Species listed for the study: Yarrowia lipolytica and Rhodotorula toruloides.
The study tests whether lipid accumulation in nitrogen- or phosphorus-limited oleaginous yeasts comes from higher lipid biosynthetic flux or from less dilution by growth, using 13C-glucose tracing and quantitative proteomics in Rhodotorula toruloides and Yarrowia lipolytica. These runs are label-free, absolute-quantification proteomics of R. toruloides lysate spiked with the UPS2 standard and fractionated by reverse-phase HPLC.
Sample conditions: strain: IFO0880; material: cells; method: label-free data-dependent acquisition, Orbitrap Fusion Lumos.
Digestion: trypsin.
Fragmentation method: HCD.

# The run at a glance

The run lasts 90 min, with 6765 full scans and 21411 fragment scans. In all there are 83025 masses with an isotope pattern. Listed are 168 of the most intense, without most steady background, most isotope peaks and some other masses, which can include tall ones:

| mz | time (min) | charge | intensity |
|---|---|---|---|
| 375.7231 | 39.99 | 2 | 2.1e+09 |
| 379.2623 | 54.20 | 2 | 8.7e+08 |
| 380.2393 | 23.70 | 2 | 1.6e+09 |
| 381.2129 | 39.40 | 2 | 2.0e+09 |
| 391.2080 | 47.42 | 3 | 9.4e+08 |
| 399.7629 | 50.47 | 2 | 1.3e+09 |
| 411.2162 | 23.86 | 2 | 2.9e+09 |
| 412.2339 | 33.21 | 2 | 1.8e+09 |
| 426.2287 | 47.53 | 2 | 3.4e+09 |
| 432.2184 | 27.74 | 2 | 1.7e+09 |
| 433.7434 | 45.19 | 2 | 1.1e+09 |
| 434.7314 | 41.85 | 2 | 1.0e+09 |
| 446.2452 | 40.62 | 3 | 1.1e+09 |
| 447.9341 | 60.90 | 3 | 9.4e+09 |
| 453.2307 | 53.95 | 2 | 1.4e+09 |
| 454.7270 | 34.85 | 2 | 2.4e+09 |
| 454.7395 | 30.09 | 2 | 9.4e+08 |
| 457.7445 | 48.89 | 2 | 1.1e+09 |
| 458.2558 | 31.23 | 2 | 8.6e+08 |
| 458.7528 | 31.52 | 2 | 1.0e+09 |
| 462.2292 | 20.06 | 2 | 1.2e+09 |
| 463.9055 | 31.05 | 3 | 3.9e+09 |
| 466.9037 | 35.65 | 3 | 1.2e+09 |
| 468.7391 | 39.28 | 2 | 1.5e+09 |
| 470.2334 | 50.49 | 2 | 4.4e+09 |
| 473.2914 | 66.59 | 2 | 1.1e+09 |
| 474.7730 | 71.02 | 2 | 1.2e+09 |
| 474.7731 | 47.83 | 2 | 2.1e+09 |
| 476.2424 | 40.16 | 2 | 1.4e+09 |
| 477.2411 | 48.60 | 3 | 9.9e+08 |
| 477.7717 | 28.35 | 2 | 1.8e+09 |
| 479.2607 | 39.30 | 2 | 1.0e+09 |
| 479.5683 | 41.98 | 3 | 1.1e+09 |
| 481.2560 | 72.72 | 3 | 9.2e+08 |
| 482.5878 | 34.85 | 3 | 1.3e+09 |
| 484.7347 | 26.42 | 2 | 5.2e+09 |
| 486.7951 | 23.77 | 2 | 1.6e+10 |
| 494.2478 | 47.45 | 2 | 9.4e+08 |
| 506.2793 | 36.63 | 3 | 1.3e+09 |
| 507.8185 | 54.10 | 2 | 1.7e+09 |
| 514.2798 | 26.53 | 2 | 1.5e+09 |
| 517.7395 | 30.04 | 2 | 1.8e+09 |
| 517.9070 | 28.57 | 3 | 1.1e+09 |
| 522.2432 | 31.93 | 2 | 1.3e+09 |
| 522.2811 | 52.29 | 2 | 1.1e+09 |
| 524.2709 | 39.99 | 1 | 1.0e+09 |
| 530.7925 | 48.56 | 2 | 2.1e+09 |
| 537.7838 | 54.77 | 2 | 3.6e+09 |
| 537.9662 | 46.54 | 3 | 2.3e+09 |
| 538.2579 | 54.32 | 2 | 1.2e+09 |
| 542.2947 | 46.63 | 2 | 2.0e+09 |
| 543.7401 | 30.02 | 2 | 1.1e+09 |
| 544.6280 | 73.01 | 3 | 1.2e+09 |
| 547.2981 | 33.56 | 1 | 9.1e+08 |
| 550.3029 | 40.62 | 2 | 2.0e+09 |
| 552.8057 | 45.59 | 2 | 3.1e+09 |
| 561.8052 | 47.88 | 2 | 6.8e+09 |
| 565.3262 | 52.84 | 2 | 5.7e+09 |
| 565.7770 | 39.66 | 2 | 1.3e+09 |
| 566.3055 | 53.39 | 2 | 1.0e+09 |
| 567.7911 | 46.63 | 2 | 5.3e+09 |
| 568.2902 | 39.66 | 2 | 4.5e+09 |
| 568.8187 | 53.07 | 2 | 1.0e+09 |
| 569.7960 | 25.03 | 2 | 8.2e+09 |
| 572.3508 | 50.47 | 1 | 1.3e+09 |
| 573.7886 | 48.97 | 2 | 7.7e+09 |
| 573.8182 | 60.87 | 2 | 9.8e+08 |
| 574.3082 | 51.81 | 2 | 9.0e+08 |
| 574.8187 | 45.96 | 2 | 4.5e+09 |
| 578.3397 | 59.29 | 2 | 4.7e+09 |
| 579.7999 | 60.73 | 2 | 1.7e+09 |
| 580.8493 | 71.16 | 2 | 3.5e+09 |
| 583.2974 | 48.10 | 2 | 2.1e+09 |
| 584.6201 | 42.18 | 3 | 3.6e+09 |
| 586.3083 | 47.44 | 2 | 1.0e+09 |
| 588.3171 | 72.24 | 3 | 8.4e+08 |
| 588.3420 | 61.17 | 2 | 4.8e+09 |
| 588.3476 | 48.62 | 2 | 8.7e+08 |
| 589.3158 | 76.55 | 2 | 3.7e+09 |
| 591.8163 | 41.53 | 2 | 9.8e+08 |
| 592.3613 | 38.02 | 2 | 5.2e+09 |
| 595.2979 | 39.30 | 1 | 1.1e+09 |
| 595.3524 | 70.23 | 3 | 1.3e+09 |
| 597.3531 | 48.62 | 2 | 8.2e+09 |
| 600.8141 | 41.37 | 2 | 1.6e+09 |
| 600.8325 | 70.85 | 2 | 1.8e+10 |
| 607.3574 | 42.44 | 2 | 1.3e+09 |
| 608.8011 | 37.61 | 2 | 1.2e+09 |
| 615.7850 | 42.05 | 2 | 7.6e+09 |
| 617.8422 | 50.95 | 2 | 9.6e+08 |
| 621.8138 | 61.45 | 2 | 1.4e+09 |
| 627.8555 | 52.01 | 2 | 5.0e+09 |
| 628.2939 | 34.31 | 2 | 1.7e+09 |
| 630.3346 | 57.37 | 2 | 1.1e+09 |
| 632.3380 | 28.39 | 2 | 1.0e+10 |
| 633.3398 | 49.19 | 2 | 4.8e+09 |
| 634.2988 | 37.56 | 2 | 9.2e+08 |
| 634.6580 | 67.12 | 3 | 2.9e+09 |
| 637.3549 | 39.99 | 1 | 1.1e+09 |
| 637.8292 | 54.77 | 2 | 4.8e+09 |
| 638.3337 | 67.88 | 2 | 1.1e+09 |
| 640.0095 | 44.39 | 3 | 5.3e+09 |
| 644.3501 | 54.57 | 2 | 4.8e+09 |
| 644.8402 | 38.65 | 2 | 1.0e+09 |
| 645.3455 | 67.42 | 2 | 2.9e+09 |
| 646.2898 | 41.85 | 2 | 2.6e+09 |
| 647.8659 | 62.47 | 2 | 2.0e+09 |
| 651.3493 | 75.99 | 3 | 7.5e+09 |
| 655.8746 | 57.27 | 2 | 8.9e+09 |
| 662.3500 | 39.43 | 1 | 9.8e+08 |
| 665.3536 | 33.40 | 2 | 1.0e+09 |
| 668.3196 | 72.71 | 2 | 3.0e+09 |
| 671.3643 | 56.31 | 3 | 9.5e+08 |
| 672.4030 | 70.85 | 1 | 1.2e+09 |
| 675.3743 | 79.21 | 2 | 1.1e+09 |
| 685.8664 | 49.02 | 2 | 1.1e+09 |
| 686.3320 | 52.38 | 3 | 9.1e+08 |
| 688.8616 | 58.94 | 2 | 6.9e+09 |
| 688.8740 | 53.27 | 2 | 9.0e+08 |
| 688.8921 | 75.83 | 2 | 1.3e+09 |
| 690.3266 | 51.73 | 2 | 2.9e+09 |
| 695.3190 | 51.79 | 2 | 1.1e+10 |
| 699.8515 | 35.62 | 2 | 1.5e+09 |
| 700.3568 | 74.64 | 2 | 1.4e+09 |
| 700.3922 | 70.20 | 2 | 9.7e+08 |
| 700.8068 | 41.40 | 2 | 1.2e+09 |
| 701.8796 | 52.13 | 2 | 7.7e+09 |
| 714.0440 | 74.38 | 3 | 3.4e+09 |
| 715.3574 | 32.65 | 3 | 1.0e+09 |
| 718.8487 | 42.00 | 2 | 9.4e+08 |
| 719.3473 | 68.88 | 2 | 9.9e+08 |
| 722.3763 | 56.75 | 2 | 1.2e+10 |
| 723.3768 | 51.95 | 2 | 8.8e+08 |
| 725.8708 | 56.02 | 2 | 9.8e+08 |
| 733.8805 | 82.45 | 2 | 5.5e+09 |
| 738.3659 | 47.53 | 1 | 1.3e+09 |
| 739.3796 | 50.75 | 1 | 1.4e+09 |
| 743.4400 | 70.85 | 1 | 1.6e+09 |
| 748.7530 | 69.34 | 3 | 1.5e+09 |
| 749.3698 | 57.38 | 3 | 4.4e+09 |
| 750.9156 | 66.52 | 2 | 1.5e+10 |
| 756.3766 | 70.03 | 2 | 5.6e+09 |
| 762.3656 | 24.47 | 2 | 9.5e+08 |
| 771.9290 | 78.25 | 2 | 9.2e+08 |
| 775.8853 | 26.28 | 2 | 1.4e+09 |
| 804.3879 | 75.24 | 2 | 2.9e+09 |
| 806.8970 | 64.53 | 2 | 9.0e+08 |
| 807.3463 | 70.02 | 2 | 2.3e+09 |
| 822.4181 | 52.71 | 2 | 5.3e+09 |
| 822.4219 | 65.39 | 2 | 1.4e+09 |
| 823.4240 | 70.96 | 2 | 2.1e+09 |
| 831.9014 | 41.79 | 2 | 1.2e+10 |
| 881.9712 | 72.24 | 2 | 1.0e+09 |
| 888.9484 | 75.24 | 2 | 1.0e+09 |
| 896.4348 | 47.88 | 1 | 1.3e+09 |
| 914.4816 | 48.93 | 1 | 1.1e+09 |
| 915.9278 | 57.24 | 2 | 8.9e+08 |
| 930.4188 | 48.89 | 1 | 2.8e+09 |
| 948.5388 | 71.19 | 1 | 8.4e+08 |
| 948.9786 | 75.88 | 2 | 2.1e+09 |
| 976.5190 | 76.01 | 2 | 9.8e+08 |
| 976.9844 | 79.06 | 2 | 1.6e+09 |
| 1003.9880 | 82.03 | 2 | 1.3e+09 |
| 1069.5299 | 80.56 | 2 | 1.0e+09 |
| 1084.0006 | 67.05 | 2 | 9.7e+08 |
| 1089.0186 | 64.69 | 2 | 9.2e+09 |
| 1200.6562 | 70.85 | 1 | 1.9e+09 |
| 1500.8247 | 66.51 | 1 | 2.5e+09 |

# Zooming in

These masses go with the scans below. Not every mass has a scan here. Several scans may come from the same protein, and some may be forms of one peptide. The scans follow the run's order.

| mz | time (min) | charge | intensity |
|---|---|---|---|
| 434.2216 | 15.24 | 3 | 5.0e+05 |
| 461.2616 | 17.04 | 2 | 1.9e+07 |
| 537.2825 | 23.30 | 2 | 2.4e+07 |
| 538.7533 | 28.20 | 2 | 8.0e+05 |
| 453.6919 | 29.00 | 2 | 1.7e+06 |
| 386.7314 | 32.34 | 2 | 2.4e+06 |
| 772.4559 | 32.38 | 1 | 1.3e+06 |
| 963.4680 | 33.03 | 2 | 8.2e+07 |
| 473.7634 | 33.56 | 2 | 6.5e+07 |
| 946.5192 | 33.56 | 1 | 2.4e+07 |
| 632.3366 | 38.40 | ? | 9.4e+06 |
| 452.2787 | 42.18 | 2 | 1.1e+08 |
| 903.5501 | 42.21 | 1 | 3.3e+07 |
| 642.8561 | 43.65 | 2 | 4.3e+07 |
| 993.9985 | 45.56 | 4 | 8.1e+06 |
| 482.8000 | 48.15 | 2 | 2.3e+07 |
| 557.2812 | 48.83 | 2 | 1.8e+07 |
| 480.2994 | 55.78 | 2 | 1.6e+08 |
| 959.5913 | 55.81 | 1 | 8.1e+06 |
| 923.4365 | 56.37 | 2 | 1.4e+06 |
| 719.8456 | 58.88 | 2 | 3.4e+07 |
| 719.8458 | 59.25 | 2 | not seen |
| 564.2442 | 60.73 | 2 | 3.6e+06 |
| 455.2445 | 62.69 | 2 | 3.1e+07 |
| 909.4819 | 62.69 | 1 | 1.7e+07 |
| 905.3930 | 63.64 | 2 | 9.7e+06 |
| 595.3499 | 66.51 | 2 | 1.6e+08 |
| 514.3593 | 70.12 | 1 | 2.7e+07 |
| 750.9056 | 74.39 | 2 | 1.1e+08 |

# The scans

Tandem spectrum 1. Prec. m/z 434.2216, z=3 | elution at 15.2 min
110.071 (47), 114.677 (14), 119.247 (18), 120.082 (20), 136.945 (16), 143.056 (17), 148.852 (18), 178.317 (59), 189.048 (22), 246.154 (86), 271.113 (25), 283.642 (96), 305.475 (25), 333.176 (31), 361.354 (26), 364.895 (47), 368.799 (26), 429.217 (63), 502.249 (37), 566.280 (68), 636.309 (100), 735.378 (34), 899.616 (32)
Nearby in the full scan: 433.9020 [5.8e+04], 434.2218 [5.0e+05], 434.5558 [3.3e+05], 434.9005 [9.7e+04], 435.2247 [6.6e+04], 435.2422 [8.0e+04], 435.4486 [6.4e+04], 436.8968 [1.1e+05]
Fragment assignments: 636.309 = y5, 283.642 = b5^2, 246.154 = y2, 566.280 = b5, 429.217 = b4, 110.071 = imm H, 735.378 = y6, 333.176 = b6^2, 120.082 = imm F
Call: RGSQHVFQDAR (good)
Protein: Proteophosphoglycan ppg4 (FGENESH: predicted gene_13.59, A0A0K3CN19)

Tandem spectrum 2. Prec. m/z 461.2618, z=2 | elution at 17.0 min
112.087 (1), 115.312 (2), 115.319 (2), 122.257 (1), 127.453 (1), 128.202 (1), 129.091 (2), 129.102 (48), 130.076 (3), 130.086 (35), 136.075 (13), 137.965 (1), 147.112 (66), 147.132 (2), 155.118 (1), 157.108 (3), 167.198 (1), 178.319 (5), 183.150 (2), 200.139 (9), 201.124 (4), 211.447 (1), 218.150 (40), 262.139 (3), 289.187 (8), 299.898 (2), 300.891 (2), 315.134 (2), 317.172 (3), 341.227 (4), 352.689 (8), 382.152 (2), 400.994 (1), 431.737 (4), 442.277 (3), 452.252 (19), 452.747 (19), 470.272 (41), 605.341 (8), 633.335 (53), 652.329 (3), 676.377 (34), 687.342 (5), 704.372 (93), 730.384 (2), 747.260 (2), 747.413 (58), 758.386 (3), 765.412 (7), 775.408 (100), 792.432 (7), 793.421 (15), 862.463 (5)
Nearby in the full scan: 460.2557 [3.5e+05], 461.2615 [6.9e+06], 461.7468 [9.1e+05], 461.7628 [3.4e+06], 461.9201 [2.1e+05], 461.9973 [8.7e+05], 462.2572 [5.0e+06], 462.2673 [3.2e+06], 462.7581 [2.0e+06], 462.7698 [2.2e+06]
Fragment assignments: 775.408 = b7, 704.372 = b6, 147.112 = y1, 747.413 = a7, 633.335 = b5, 129.102 = y1-H2O, 470.272 = b4, 218.150 = y2, 130.086 = y1-NH3, 676.377 = a6, 452.747 = p-NH3^2, 452.252 = y4, 136.075 = imm Y, 200.139 = y2-H2O, 352.689 = b6^2, 289.187 = y3, 605.341 = a5, 765.412 = y7, 687.342 = b6-NH3, 341.227 = b3, 201.124 = y2-NH3, 652.329 = y6, 317.172 = b5^2, 758.386 = b7-NH3, 442.277 = a4, 112.087 = imm R-NH3
Call: RLAEYAAK (firm)
Protein: Elongation factor 1-beta (FGENESH: predicted gene_11.260, A0A0K3CLT6)

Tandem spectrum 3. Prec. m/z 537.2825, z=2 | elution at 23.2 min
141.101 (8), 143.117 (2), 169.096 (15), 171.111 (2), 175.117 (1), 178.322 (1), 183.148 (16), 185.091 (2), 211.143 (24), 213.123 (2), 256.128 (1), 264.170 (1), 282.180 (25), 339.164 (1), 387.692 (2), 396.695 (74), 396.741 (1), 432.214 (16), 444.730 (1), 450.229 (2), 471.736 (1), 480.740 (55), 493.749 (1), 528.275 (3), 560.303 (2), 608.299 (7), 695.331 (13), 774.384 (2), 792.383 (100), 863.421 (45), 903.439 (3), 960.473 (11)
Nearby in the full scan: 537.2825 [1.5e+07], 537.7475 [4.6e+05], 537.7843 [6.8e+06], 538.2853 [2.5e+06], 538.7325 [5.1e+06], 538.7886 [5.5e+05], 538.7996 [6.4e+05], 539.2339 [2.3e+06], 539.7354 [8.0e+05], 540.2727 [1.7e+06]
Fragment assignments: 792.383 = y8, 396.695 = y8^2, 480.740 = y10^2, 863.421 = y9, 282.180 = b3, 211.143 = b2, 432.214 = y9^2, 183.148 = a2, 169.096 = internal PA, 695.331 = y7, 960.473 = y10, 141.101 = internal PA-CO, 608.299 = y6, 528.275 = p-H2O^2, 450.229 = y4, 387.692 = y8-H2O^2, 185.091 = internal PS, 471.736 = y10-H2O^2, 175.117 = y1, 256.128 = internal APS, 264.170 = b3-H2O, 339.164 = y7-H2O^2
Call: LPAPSASSSTR (firm)
Protein: histidine kinase (FGENESH: predicted gene_7.419, A0A0K3CGS6)

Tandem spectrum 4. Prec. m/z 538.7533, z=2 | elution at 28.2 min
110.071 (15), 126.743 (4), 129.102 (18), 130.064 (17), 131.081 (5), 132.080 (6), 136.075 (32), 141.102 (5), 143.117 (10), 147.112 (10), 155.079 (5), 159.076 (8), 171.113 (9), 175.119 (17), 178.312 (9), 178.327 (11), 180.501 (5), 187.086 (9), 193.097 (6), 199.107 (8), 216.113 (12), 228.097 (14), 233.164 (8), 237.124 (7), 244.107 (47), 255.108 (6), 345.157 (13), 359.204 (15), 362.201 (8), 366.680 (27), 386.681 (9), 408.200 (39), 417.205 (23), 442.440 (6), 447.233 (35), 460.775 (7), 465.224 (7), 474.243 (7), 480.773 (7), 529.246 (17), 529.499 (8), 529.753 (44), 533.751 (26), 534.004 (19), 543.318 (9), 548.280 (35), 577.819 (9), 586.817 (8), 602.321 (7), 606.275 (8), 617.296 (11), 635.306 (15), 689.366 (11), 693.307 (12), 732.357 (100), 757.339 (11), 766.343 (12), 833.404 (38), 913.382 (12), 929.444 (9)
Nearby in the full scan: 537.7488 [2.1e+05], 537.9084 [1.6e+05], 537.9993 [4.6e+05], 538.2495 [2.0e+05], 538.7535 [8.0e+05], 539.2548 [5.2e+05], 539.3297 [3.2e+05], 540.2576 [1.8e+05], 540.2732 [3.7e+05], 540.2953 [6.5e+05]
Fragment assignments: 732.357 = y8, 244.107 = b2, 529.753 = p-H2O^2, 408.200 = y9-H2O^2, 833.404 = y9, 366.680 = y8^2, 417.205 = y9^2, 129.102 = y1-H2O, 529.246 = b5, 635.306 = y7, 345.157 = b3, 913.382 = b10-NH3, 216.113 = a2, 617.296 = y7-H2O, 147.112 = y1, 171.113 = internal TP-CO, 199.107 = internal TP, 159.076 = internal SA, 362.201 = y4, 131.081 = internal SA-CO
Call: GWTPSAN[Deamidated]GGTK (good)
Protein: Proteophosphoglycan ppg4 (AAT19DRAFT_11230, A0A2S9ZXL9)

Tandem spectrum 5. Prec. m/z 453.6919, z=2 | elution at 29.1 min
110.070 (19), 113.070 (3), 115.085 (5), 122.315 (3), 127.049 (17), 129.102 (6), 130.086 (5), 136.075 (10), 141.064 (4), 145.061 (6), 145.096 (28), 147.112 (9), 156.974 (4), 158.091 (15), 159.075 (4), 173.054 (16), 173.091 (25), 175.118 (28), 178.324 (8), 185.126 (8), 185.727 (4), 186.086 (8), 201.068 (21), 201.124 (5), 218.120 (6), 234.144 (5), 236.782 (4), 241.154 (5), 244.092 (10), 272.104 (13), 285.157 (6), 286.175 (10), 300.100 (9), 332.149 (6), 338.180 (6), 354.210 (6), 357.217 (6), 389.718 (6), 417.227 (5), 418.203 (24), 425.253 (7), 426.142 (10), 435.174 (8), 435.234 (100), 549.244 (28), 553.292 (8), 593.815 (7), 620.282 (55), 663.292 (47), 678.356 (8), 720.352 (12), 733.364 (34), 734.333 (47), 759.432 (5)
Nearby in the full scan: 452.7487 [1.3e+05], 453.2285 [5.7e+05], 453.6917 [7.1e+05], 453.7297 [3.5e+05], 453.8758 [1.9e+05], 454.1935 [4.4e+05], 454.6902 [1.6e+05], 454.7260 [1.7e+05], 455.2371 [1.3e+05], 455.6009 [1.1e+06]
Fragment assignments: 435.234 = y3, 663.292 = y4, 734.333 = y5, 175.118 = y1, 418.203 = y3-NH3, 173.054 = b2, 158.091 = y1-NH3, 272.104 = internal AC[Nethylmaleimide]-CO, 244.092 = b3, 136.075 = imm Y, 300.100 = internal AC[Nethylmaleimide], 332.149 = y4^2, 338.180 = y2, 145.061 = a2
Call: GDAC[Nethylmaleimide]PYR (firm)
Protein: BY PROTMAP: gi|472587753|gb|EMS25249.1| pre-mRNA-splicing factor RBM22/SLT11 [Rhodosporidium toruloides NP11] gi|647398813|emb|CDR43047.1| RHTO0S07e07272g1_1 [Rhodosporidium toruloides] (FGENESH: predicted gene_7.233, A0A0K3CHA3)

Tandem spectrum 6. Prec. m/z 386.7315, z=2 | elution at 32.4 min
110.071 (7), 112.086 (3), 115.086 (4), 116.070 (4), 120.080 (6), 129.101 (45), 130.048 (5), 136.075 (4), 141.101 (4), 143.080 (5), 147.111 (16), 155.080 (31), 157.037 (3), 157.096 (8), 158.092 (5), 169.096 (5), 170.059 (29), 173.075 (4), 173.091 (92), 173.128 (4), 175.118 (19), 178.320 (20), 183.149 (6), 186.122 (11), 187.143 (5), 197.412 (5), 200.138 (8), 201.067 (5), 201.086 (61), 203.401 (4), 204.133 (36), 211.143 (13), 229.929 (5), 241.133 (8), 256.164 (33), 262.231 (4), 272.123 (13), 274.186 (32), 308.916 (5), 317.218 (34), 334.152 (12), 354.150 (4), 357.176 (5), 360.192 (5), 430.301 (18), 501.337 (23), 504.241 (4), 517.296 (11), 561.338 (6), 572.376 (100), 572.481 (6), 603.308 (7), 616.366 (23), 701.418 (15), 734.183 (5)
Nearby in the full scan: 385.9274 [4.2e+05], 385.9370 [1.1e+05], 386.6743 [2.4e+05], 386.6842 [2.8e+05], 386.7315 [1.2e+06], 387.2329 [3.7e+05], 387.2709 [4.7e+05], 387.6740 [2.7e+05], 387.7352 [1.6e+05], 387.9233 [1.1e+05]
Fragment assignments: 572.376 = y6, 173.091 = a2, 201.086 = b2, 129.101 = y1-H2O, 204.133 = y2, 317.218 = y3, 256.164 = internal AAL, 501.337 = y5, 430.301 = y4, 147.111 = y1, 701.418 = y7, 272.123 = b3, 186.122 = y2-H2O, 143.080 = internal AA, 115.086 = internal AA-CO
Call: AEAALLGK (firm)
Protein: histidine kinase (FGENESH: predicted gene_7.419, A0A0K3CGS6)

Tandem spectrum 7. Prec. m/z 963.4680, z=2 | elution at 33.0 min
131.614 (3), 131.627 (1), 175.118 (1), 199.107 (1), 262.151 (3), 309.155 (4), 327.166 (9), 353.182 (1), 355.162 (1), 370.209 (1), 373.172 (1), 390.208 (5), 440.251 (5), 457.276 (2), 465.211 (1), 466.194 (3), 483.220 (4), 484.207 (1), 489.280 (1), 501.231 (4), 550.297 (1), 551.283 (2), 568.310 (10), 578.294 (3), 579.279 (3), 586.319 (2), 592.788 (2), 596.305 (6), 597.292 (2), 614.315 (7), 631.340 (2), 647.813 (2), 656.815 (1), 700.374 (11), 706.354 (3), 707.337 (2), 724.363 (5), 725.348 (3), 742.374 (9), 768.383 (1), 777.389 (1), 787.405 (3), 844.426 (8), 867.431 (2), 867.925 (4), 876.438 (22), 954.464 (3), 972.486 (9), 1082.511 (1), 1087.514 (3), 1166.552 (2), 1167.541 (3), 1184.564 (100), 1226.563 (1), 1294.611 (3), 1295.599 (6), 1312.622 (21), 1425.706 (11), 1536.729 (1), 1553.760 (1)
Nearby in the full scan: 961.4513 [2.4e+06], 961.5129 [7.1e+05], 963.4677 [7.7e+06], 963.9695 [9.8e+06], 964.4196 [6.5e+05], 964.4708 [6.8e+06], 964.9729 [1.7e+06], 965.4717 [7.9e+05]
Fragment assignments: 1184.564 = y11, 876.438 = y16^2, 1312.622 = y12, 700.374 = y6, 1425.706 = y13, 568.310 = internal PTQLQ, 327.166 = internal PTQ, 742.374 = b7, 972.486 = y9, 844.426 = y8, 614.315 = b6, 596.305 = b6-H2O, 1295.599 = y12-NH3, 390.208 = y3, 724.363 = b7-H2O, 440.251 = internal PTQL, 309.155 = internal PTQ-H2O, 867.925 = y16-NH3^2, 501.231 = b5, 483.220 = b5-H2O, 725.348 = b7-NH3, 787.405 = y7, 1294.611 = y12-H2O, 1087.514 = y10, 262.151 = y2, 1167.541 = y11-NH3, 592.788 = y11^2, 586.319 = a6, 867.431 = y16-H2O^2, 647.813 = y12-H2O^2, 1166.552 = y11-H2O, 597.292 = b6-NH3, 175.118 = y1, 355.162 = b4-H2O, 1226.563 = b12, 199.107 = internal PT, 1553.760 = y14, 777.389 = y14^2, 1536.729 = b15, 489.280 = y4, 370.209 = internal QLQ, 373.172 = b4, 768.383 = y14-H2O^2, 656.815 = y12^2, 1082.511 = b10, 484.207 = b5-NH3
Call: SSPTQLQPDQGSPNVQSR (firm)
Protein: BY PROTMAP: gi|342319977|gb|EGU11922.1| putative Telomere maintenance protein [Rhodotorula glutinis ATCC 204091] (FGENESH: predicted gene_9.99, A0A0K3CJQ7)

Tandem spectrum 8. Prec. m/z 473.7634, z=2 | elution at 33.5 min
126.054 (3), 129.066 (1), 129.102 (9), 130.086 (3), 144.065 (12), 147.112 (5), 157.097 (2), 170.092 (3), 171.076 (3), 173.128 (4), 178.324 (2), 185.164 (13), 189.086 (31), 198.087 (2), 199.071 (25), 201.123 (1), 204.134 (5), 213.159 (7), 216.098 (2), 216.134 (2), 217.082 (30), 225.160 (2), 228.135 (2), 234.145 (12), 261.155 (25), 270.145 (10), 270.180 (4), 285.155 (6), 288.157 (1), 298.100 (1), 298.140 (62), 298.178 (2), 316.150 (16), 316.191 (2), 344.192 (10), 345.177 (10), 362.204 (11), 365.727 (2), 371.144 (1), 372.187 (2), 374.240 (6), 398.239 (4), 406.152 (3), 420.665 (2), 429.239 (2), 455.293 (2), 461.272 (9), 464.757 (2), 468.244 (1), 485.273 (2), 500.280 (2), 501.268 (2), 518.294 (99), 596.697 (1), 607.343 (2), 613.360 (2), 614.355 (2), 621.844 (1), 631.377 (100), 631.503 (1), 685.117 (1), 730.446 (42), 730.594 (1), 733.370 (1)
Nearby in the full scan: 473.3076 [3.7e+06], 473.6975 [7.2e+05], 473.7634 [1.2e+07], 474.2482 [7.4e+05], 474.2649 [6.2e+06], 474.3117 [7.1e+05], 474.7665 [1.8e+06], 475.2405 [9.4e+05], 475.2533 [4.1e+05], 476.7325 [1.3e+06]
Fragment assignments: 631.377 = y6, 518.294 = y5, 298.140 = b3-H2O, 730.446 = y7, 189.086 = a2, 217.082 = b2, 199.071 = b2-H2O, 316.150 = b3, 185.164 = internal VL-CO, 234.145 = y2, 362.204 = y3, 345.177 = y3-NH3, 344.192 = y3-H2O, 461.272 = y4, 129.102 = y1-H2O, 213.159 = internal VL, 285.155 = internal GVQ, 147.112 = y1, 270.180 = internal VLG, 173.128 = internal TV-CO, 398.239 = internal LGVQ, 130.086 = y1-NH3, 228.135 = internal VQ, 365.727 = y7^2, 316.191 = y6^2, 464.757 = p-H2O^2, 216.098 = internal QS, 372.187 = internal GVQS, 500.280 = y5-H2O, 198.087 = internal QS-H2O, 216.134 = y2-H2O, 501.268 = y5-NH3, 614.355 = y6-NH3, 157.097 = internal GV, 429.239 = b4, 288.157 = a3, 201.123 = internal TV, 468.244 = b5-H2O
Call: DTVLGVQSK (firm)
Protein: BY PROTMAP: gi|472587753|gb|EMS25249.1| pre-mRNA-splicing factor RBM22/SLT11 [Rhodosporidium toruloides NP11] gi|647398813|emb|CDR43047.1| RHTO0S07e07272g1_1 [Rhodosporidium toruloides] (FGENESH: predicted gene_7.233, A0A0K3CHA3)

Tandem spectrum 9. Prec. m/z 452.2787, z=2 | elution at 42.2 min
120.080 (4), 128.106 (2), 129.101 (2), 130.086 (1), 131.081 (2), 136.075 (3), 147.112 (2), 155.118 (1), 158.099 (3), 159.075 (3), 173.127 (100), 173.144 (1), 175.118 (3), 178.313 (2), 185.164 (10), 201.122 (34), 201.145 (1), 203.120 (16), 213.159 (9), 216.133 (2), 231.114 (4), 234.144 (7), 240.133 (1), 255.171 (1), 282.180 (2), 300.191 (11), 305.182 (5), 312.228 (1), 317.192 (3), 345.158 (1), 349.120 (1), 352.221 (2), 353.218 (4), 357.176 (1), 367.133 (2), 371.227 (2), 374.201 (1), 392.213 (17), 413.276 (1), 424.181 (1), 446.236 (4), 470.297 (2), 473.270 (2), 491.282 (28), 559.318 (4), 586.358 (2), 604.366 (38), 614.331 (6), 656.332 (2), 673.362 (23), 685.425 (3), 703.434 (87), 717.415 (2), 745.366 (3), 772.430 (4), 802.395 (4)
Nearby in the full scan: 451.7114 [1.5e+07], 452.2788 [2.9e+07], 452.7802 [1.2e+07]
Fragment assignments: 173.127 = a2, 703.434 = y7, 604.366 = y6, 201.122 = b2, 491.282 = y5, 392.213 = y4, 300.191 = b3, 185.164 = internal IV-CO, 213.159 = internal IV, 234.144 = y2, 305.182 = y3, 685.425 = y7-H2O, 159.075 = internal SA, 129.101 = y1-H2O, 147.112 = y1, 473.270 = y5-H2O, 352.221 = y7^2, 282.180 = b3-H2O, 371.227 = internal LVSA, 131.081 = internal SA-CO, 216.133 = y2-H2O, 586.358 = y6-H2O, 413.276 = b4, 374.201 = y4-H2O, 312.228 = internal VLV, 130.086 = y1-NH3
Call: SIVLVSASK (firm)
Protein: BY PROTMAP: gi|472587753|gb|EMS25249.1| pre-mRNA-splicing factor RBM22/SLT11 [Rhodosporidium toruloides NP11] gi|647398813|emb|CDR43047.1| RHTO0S07e07272g1_1 [Rhodosporidium toruloides] (FGENESH: predicted gene_7.233, A0A0K3CHA3)

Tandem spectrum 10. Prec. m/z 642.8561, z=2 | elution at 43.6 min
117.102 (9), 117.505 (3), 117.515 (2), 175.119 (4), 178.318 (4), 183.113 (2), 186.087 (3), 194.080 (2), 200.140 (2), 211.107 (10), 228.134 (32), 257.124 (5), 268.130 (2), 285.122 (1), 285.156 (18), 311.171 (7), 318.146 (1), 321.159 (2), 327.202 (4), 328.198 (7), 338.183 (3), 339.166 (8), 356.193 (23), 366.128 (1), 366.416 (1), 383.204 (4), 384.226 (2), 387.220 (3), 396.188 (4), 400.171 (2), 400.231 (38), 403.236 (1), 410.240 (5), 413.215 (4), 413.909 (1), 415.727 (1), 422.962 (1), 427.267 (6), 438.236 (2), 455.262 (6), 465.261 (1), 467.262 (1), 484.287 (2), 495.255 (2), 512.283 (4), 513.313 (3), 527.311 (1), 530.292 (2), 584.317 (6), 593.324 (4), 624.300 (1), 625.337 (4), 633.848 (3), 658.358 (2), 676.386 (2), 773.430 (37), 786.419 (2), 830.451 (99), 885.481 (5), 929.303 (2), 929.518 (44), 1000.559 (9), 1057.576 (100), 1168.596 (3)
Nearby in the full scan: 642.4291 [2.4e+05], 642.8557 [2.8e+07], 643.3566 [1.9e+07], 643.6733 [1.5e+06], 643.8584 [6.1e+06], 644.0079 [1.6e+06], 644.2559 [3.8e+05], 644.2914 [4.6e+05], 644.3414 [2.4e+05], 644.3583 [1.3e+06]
Fragment assignments: 1057.576 = y10, 830.451 = y7, 929.518 = y8, 400.231 = y3, 773.430 = y6, 228.134 = b2, 356.193 = b4, 285.156 = b3, 211.107 = b2-NH3, 1000.559 = y9, 339.166 = b4-NH3, 328.198 = a4, 455.262 = b5, 427.267 = a5, 257.124 = internal QGA, 885.481 = b9, 175.119 = y1, 593.324 = y11^2, 383.204 = y3-NH3, 512.283 = b6, 633.848 = p-H2O^2, 387.220 = y6^2, 186.087 = internal QG, 513.313 = y4, 338.183 = b4-H2O, 200.140 = a2, 676.386 = y5, 438.236 = b5-NH3, 484.287 = a6, 268.130 = b3-NH3, 495.255 = b6-NH3, 465.261 = y8^2, 415.727 = y7^2, 318.146 = internal GPY
Call: VQGAVGPYIPQR (firm)
Protein: Glycosyl transferase CAP10 domain-containing protein (AAT19DRAFT_10371, A0A2T0A0K5)

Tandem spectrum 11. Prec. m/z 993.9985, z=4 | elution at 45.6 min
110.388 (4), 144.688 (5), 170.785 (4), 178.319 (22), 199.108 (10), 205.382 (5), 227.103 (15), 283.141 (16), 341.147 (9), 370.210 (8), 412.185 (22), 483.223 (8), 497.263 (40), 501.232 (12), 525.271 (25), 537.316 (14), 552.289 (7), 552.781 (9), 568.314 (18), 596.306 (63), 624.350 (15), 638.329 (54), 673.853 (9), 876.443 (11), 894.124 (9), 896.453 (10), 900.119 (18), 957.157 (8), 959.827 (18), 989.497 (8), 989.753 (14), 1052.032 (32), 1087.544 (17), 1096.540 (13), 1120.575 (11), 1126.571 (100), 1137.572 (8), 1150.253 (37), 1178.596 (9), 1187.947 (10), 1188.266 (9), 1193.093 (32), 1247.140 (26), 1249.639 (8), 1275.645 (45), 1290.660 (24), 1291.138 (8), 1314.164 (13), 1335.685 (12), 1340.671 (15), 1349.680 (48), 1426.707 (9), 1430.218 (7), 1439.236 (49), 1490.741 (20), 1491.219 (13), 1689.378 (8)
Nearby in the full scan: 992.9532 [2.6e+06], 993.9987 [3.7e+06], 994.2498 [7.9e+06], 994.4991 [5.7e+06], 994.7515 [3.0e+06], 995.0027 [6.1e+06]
Fragment assignments: none
Call: no confident match

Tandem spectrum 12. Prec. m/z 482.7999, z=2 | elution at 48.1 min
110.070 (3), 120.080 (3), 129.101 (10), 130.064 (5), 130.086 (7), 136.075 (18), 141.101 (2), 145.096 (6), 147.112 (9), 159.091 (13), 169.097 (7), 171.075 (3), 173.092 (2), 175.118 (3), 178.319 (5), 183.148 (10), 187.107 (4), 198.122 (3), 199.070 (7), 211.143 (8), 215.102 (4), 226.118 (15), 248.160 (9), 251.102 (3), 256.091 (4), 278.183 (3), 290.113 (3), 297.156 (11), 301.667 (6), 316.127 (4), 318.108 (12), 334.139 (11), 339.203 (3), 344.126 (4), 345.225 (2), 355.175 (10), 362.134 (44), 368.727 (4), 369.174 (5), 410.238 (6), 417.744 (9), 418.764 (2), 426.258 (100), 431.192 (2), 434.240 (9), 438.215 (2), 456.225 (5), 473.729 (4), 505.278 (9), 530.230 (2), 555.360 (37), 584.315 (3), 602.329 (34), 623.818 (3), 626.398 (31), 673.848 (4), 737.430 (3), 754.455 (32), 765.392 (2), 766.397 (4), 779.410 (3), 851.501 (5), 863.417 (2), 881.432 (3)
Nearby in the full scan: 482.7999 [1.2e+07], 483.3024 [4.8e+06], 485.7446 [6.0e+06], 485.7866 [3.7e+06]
Fragment assignments: 426.258 = y8^2, 555.360 = y5, 754.455 = y7, 626.398 = y6, 226.118 = internal PQ, 297.156 = internal PQA, 183.148 = a2, 417.744 = y8-NH3^2, 211.143 = b2, 169.097 = internal AP, 410.238 = b4, 851.501 = y8, 737.430 = y7-NH3, 175.118 = y1, 339.203 = b3, 278.183 = y5^2, 198.122 = internal PQ-CO, 345.225 = y3, 141.101 = internal AP-CO
Call: LPQAPIAVR (firm)
Protein: BY PROTMAP: gi|647400271|emb|CDR45588.1| RHTO0S11e02322g1_1 [Rhodosporidium toruloides] (FGENESH: predicted gene_3.85, A0A0K3CA99)

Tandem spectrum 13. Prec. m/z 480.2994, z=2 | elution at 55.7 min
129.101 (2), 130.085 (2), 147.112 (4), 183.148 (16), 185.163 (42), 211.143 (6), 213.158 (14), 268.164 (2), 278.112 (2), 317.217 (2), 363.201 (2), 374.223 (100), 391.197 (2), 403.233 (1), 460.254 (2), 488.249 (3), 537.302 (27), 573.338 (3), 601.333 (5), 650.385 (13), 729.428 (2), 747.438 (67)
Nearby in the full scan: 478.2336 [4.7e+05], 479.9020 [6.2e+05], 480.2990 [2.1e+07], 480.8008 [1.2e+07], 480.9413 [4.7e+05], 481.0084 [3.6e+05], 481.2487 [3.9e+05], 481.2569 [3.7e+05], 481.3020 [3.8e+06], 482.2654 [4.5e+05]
Fragment assignments: 374.223 = y7^2, 747.438 = y7, 185.163 = a2, 537.302 = y5, 183.148 = internal PI-CO, 213.158 = b2, 650.385 = y6, 211.143 = internal PI, 601.333 = internal PIGYGI, 147.112 = y1, 488.249 = internal PIGYG, 317.217 = y3, 129.101 = y1-H2O, 130.085 = y1-NH3, 391.197 = internal IGYG, 278.112 = internal GYG, 268.164 = internal PIG
Call: LVPIGYGIK (firm)
Protein: Elongation factor 1-beta (FGENESH: predicted gene_11.260, A0A0K3CLT6)

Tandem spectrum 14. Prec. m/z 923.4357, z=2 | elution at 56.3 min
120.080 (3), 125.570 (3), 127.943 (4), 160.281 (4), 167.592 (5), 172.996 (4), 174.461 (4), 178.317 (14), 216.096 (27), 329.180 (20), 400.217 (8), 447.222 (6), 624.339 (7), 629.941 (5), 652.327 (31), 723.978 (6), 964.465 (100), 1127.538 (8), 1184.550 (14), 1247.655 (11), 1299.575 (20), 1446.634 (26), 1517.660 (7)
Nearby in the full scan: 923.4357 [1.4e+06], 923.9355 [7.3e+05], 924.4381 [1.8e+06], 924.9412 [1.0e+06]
Fragment assignments: 964.465 = y10, 652.327 = y6, 216.096 = b2, 1446.634 = y14, 1299.575 = y13, 329.180 = b3, 1184.550 = y12, 400.217 = b4, 1127.538 = y11, 447.222 = internal LAFD, 120.080 = imm F
Call: SQLAFDGYPGSAPYSASK (good)
Protein: BY PROTMAP: gi|472584702|gb|EMS22288.1| 3-alpha(Or 20-beta)-hydroxysteroid dehydrogenase [Rhodosporidium toruloides NP11] gi|647399191|emb|CDR43724.1| RHTO0S08e04940g1_1 [Rhodosporidium toruloides] (FGENESH: predicted gene_5.455, A0A0K3CBB9)

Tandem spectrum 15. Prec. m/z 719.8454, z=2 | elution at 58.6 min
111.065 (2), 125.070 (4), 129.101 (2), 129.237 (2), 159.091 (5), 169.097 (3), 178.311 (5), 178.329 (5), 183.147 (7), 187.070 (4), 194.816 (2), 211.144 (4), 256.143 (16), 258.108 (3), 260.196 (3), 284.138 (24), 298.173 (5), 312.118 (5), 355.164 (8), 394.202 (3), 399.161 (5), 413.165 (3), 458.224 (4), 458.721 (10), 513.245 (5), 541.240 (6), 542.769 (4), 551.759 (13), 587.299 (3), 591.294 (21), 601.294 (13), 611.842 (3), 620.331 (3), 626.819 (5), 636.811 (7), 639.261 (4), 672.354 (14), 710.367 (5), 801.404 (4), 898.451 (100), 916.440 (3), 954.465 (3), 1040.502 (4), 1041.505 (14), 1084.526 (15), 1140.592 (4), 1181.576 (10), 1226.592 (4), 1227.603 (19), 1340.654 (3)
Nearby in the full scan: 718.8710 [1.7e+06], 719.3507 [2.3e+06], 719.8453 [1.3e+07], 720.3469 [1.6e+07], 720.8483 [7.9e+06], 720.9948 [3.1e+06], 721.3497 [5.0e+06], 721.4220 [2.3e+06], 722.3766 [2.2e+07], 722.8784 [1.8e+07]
Fragment assignments: 898.451 = y8, 284.138 = internal PW, 591.294 = y10^2, 256.143 = internal PW-CO, 1084.526 = y9, 672.354 = y6, 1181.576 = y10, 355.164 = b4, 541.240 = b5, 626.819 = y11^2, 513.245 = a5, 159.091 = imm W, 187.070 = b2, 639.261 = internal PEPAED, 542.769 = y9^2, 801.404 = y7, 413.165 = internal PAED, 260.196 = y2, 169.097 = internal AP, 258.108 = b3, 129.101 = y1-H2O
Call: ADAPWPEPAEDLK (firm)
Protein: Alpha N-terminal protein methyltransferase 1 (FGENESH: predicted gene_7.110, A0A0K3CDR4)

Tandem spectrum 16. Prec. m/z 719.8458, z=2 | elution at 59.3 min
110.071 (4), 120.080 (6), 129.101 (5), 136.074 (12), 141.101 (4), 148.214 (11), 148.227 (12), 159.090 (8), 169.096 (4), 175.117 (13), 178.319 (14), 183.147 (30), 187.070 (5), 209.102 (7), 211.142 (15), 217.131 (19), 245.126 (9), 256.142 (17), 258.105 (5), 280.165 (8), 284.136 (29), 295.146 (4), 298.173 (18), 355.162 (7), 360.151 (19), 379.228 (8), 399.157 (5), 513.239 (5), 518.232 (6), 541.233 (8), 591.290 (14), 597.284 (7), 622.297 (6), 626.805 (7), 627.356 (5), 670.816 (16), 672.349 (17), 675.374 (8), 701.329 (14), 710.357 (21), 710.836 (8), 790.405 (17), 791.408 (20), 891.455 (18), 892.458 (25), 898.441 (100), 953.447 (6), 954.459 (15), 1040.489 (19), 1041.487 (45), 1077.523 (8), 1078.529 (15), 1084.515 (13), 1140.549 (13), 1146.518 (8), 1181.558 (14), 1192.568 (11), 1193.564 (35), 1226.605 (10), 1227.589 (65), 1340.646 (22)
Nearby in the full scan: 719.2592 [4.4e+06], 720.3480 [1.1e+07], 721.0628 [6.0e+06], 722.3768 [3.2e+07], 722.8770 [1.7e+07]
Same precursor as scan 15. The peaks in common include scan 15's b4, b5, y6, y8, y9, y10, y10^2 and y11^2.
Fragment assignments: 898.441 = y8, 672.349 = y6, 591.290 = y10^2, 1181.558 = y10, 1084.515 = y9, 541.233 = b5, 159.090 = imm W, 710.836 = p-H2O^2, 355.162 = b4, 626.805 = y11^2, 187.070 = b2, 129.101 = y1-H2O, 513.239 = a5, 258.105 = b3
Call: ADAPWPEPAEDLK (good)
Protein: Alpha N-terminal protein methyltransferase 1 (FGENESH: predicted gene_7.110, A0A0K3CDR4)

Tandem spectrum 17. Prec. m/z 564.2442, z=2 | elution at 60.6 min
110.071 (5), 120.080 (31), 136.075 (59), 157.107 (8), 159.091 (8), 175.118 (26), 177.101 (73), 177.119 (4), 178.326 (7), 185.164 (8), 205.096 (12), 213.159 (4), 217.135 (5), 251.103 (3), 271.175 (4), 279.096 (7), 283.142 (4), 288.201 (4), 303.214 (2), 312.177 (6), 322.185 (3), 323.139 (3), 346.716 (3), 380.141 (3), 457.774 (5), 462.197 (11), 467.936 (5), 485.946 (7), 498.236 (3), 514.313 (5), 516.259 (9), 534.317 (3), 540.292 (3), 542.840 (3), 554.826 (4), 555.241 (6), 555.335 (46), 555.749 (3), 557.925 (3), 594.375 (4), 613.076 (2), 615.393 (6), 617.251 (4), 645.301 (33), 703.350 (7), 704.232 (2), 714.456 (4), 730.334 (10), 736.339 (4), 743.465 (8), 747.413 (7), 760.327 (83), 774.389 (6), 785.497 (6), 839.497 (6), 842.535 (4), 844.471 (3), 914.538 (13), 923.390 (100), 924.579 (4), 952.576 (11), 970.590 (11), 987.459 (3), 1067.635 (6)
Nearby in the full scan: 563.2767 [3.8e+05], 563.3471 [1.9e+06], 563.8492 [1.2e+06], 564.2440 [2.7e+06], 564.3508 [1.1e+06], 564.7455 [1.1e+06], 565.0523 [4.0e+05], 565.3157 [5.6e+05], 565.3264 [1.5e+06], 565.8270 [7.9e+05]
Fragment assignments: 923.390 = y6, 760.327 = y5, 177.101 = a2, 136.075 = imm Y, 645.301 = y4, 120.080 = imm F, 175.118 = y1, 205.096 = b2, 462.197 = y6^2, 516.259 = y3, 157.107 = y1-H2O, 279.096 = internal YD, 555.241 = p-H2O^2, 271.175 = y2-NH3, 288.201 = y2, 251.103 = internal YD-CO
Call: GFYDEC[Nethylmaleimide]LR (firm)
Protein: Serine/threonine-protein phosphatase (FGENESH: predicted gene_1.603, A0A061AM61)

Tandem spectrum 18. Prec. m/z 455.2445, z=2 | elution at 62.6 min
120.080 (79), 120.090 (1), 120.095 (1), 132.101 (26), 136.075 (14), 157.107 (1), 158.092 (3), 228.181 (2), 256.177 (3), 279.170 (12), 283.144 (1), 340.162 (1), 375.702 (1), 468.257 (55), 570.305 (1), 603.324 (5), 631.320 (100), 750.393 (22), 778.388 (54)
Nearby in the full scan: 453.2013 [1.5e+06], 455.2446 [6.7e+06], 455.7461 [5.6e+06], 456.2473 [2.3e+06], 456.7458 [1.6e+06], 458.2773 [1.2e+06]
Fragment assignments: 631.320 = b5, 120.080 = imm F, 468.257 = b4, 778.388 = b6, 132.101 = y1, 750.393 = a6, 136.075 = imm Y, 279.170 = y2, 603.324 = a5, 256.177 = b2, 228.181 = a2
Call: RVPDYFL (firm)
Protein: Serine/threonine-protein phosphatase (FGENESH: predicted gene_1.603, A0A061AM61)

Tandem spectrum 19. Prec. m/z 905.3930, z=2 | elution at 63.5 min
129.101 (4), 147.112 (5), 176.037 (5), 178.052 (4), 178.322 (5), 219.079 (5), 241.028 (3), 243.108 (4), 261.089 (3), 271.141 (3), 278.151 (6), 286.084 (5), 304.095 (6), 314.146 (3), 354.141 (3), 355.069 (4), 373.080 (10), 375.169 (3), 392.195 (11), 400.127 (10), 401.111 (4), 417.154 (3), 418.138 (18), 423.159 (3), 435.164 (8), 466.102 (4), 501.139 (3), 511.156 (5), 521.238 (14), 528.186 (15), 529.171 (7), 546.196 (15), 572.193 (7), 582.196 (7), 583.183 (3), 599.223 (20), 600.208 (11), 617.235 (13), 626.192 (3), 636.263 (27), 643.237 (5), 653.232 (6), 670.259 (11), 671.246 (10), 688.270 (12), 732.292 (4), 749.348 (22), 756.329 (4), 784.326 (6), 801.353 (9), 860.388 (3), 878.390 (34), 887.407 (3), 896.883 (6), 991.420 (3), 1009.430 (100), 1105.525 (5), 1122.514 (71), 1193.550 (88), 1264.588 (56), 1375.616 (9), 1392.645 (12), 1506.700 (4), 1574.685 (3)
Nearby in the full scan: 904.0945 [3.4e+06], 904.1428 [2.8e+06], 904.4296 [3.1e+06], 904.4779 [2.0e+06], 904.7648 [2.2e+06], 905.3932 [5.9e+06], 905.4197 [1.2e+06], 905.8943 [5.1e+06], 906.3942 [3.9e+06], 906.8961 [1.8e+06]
Fragment assignments: 878.390 = y7, 636.263 = y5, 749.348 = y6, 599.223 = b5, 528.186 = b4, 521.238 = y4, 670.259 = b6, 392.195 = y3, 400.127 = b3, 582.196 = b5-NH3, 653.232 = b6-NH3, 278.151 = y2, 286.084 = b2, 511.156 = b4-NH3, 147.112 = y1, 129.101 = y1-H2O, 375.169 = y3-NH3, 314.146 = internal NQA, 271.141 = internal QAA
Call: C[Nethylmaleimide]GNQAAIM[Oxidation]EIDENMK isolated at M+2 (good)
Protein: Serine/threonine-protein phosphatase (FGENESH: predicted gene_1.603, A0A061AM61)

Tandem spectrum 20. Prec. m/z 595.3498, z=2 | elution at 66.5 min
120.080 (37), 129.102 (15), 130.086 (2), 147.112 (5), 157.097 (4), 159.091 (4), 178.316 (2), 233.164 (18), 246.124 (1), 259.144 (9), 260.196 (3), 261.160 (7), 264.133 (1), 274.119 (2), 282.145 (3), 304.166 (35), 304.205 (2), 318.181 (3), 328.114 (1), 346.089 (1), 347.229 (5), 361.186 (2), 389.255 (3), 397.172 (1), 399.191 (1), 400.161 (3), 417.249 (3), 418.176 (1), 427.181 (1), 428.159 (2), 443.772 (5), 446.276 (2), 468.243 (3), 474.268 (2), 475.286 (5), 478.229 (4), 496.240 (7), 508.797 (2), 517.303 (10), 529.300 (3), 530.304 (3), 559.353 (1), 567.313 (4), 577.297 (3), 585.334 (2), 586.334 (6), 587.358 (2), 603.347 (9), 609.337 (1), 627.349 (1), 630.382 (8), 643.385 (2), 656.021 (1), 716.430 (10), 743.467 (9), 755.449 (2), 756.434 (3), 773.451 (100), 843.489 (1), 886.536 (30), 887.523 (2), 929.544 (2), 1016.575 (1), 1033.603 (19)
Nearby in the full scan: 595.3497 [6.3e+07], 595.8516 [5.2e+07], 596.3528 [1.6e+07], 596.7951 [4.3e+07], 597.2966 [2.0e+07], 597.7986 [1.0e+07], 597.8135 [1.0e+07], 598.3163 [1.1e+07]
Fragment assignments: 773.451 = y7, 120.080 = imm F, 304.166 = b3, 886.536 = y8, 1033.603 = y9, 233.164 = internal FL-CO, 129.102 = a2, 716.430 = y6, 517.303 = y9^2, 603.347 = y5, 261.160 = internal FL, 475.286 = y4, 147.112 = y1, 443.772 = y8^2, 347.229 = y3, 157.097 = b2, 318.181 = internal FLG, 417.249 = b4, 389.255 = a4, 260.196 = y2, 446.276 = a5, 130.086 = y1-NH3, 474.268 = b5, 585.334 = y5-H2O, 587.358 = b6, 755.449 = y7-H2O, 508.797 = y9-NH3^2, 1016.575 = y9-NH3
Call: GVFLGLQQSLK (firm)
Protein: BY PROTMAP: gi|472584702|gb|EMS22288.1| 3-alpha(Or 20-beta)-hydroxysteroid dehydrogenase [Rhodosporidium toruloides NP11] gi|647399191|emb|CDR43724.1| RHTO0S08e04940g1_1 [Rhodosporidium toruloides] (FGENESH: predicted gene_5.455, A0A0K3CBB9)

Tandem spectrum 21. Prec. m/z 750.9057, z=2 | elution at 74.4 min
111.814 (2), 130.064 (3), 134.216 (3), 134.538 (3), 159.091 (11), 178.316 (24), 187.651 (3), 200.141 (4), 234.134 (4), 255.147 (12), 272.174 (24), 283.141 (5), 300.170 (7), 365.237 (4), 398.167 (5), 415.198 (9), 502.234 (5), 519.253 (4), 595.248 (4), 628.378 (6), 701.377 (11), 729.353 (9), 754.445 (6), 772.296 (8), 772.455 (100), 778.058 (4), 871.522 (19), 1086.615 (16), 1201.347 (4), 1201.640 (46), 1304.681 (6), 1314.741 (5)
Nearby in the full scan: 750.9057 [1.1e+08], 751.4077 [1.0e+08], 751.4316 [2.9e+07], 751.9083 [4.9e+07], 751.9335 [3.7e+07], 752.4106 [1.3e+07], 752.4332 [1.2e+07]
Fragment assignments: 772.455 = y8, 1201.640 = y12, 272.174 = a2, 871.522 = y9, 1086.615 = y11, 159.091 = imm W, 415.198 = b3, 729.353 = b6, 300.170 = b2, 754.445 = y8-H2O, 502.234 = b4, 1314.741 = y13
Call: WLDSQVPGLSGLTK (good)
Protein: Uncharacterized protein (FGENESH: predicted gene_17.24, A0A0K3CS32)

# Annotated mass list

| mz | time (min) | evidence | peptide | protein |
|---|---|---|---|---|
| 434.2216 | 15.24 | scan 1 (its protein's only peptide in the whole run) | RGSQHVFQDAR | Proteophosphoglycan ppg4 (A0A0K3CN19) (rests on one peptide) |
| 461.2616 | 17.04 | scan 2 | RLAEYAAK | Elongation factor 1-beta (A0A0K3CLT6) |
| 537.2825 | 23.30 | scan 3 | LPAPSASSSTR | histidine kinase (A0A0K3CGS6) |
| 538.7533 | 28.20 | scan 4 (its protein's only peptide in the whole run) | GWTPSAN[Deamidated]GGTK | Proteophosphoglycan ppg4 (A0A2S9ZXL9) (rests on one peptide) |
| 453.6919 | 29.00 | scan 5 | GDAC[Nethylmaleimide]PYR | BY PROTMAP: gi|472587753|gb|EMS25249.1| pre-mRNA-splicing factor RBM22/SLT11 [Rhodosporidium toruloides NP11] gi|647398813|emb|CDR43047.1| RHTO0S07e07272g1_1 [Rhodosporidium toruloides] (A0A0K3CHA3) |
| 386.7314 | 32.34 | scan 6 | AEAALLGK | histidine kinase (A0A0K3CGS6) |
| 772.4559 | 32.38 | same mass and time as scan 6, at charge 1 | AEAALLGK | histidine kinase (A0A0K3CGS6) |
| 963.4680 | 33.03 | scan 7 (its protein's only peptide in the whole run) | SSPTQLQPDQGSPNVQSR | BY PROTMAP: gi|342319977|gb|EGU11922.1| putative Telomere maintenance protein [Rhodotorula glutinis ATCC 204091] (A0A0K3CJQ7) (rests on one peptide) |
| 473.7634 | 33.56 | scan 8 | DTVLGVQSK | BY PROTMAP: gi|472587753|gb|EMS25249.1| pre-mRNA-splicing factor RBM22/SLT11 [Rhodosporidium toruloides NP11] gi|647398813|emb|CDR43047.1| RHTO0S07e07272g1_1 [Rhodosporidium toruloides] (A0A0K3CHA3) |
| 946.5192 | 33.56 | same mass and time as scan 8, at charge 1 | DTVLGVQSK | BY PROTMAP: gi|472587753|gb|EMS25249.1| pre-mRNA-splicing factor RBM22/SLT11 [Rhodosporidium toruloides NP11] gi|647398813|emb|CDR43047.1| RHTO0S07e07272g1_1 [Rhodosporidium toruloides] (A0A0K3CHA3) |
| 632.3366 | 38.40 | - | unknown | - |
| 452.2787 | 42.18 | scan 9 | SIVLVSASK | BY PROTMAP: gi|472587753|gb|EMS25249.1| pre-mRNA-splicing factor RBM22/SLT11 [Rhodosporidium toruloides NP11] gi|647398813|emb|CDR43047.1| RHTO0S07e07272g1_1 [Rhodosporidium toruloides] (A0A0K3CHA3) |
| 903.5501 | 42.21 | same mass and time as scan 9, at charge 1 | SIVLVSASK | BY PROTMAP: gi|472587753|gb|EMS25249.1| pre-mRNA-splicing factor RBM22/SLT11 [Rhodosporidium toruloides NP11] gi|647398813|emb|CDR43047.1| RHTO0S07e07272g1_1 [Rhodosporidium toruloides] (A0A0K3CHA3) |
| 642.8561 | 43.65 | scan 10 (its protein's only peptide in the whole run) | VQGAVGPYIPQR | Glycosyl transferase CAP10 domain-containing protein (A0A2T0A0K5) (rests on one peptide) |
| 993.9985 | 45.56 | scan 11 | unknown | - |
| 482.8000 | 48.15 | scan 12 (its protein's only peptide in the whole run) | LPQAPIAVR | BY PROTMAP: gi|647400271|emb|CDR45588.1| RHTO0S11e02322g1_1 [Rhodosporidium toruloides] (A0A0K3CA99) (rests on one peptide) |
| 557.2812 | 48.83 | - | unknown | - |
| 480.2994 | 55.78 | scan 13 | LVPIGYGIK | Elongation factor 1-beta (A0A0K3CLT6) |
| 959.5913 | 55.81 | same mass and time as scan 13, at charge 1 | LVPIGYGIK | Elongation factor 1-beta (A0A0K3CLT6) |
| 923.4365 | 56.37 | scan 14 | SQLAFDGYPGSAPYSASK | BY PROTMAP: gi|472584702|gb|EMS22288.1| 3-alpha(Or 20-beta)-hydroxysteroid dehydrogenase [Rhodosporidium toruloides NP11] gi|647399191|emb|CDR43724.1| RHTO0S08e04940g1_1 [Rhodosporidium toruloides] (A0A0K3CBB9) |
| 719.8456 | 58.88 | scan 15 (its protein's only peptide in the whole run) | ADAPWPEPAEDLK | Alpha N-terminal protein methyltransferase 1 (A0A0K3CDR4) (rests on one peptide) |
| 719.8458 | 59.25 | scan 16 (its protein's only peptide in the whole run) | ADAPWPEPAEDLK | Alpha N-terminal protein methyltransferase 1 (A0A0K3CDR4) (rests on one peptide) |
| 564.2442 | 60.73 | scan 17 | GFYDEC[Nethylmaleimide]LR | Serine/threonine-protein phosphatase (A0A061AM61) |
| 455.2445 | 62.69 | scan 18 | RVPDYFL | Serine/threonine-protein phosphatase (A0A061AM61) |
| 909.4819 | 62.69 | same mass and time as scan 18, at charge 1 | RVPDYFL | Serine/threonine-protein phosphatase (A0A061AM61) |
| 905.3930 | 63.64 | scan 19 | C[Nethylmaleimide]GNQAAIM[Oxidation]EIDENMK isolated at M+2 | Serine/threonine-protein phosphatase (A0A061AM61) |
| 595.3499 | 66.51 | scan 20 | GVFLGLQQSLK | BY PROTMAP: gi|472584702|gb|EMS22288.1| 3-alpha(Or 20-beta)-hydroxysteroid dehydrogenase [Rhodosporidium toruloides NP11] gi|647399191|emb|CDR43724.1| RHTO0S08e04940g1_1 [Rhodosporidium toruloides] (A0A0K3CBB9) |
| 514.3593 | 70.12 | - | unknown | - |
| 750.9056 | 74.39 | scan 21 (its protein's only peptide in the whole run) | WLDSQVPGLSGLTK | Uncharacterized protein (A0A0K3CS32) (rests on one peptide) |

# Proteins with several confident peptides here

- Scans 2 and 13: 2 peptides of Elongation factor 1-beta (FGENESH: predicted gene_11.260, A0A0K3CLT6). These scans cover residues 121-128 and 176-184 of its 222 residues.
- Scans 3 and 6: 2 peptides of histidine kinase (FGENESH: predicted gene_7.419, A0A0K3CGS6). These scans cover residues 74-84 and 263-270 of its 2650 residues.
- Scans 5, 8 and 9: 3 peptides of BY PROTMAP: gi|472587753|gb|EMS25249.1| pre-mRNA-splicing factor RBM22/SLT11 [Rhodosporidium toruloides NP11] gi|647398813|emb|CDR43047.1| RHTO0S07e07272g1_1 [Rhodosporidium toruloides] (FGENESH: predicted gene_7.233, A0A0K3CHA3). These scans cover residues 95-103, 173-179 and 260-268 of its 333 residues.
- Scans 14 and 20: 2 peptides of BY PROTMAP: gi|472584702|gb|EMS22288.1| 3-alpha(Or 20-beta)-hydroxysteroid dehydrogenase [Rhodosporidium toruloides NP11] gi|647399191|emb|CDR43724.1| RHTO0S08e04940g1_1 [Rhodosporidium toruloides] (FGENESH: predicted gene_5.455, A0A0K3CBB9). These scans cover residues 123-133 and 152-169 of its 256 residues.
- Scans 17, 18 and 19: 3 peptides of Serine/threonine-protein phosphatase (FGENESH: predicted gene_1.603, A0A061AM61). These scans cover residues 125-132, 266-280 and 300-306 of its 306 residues.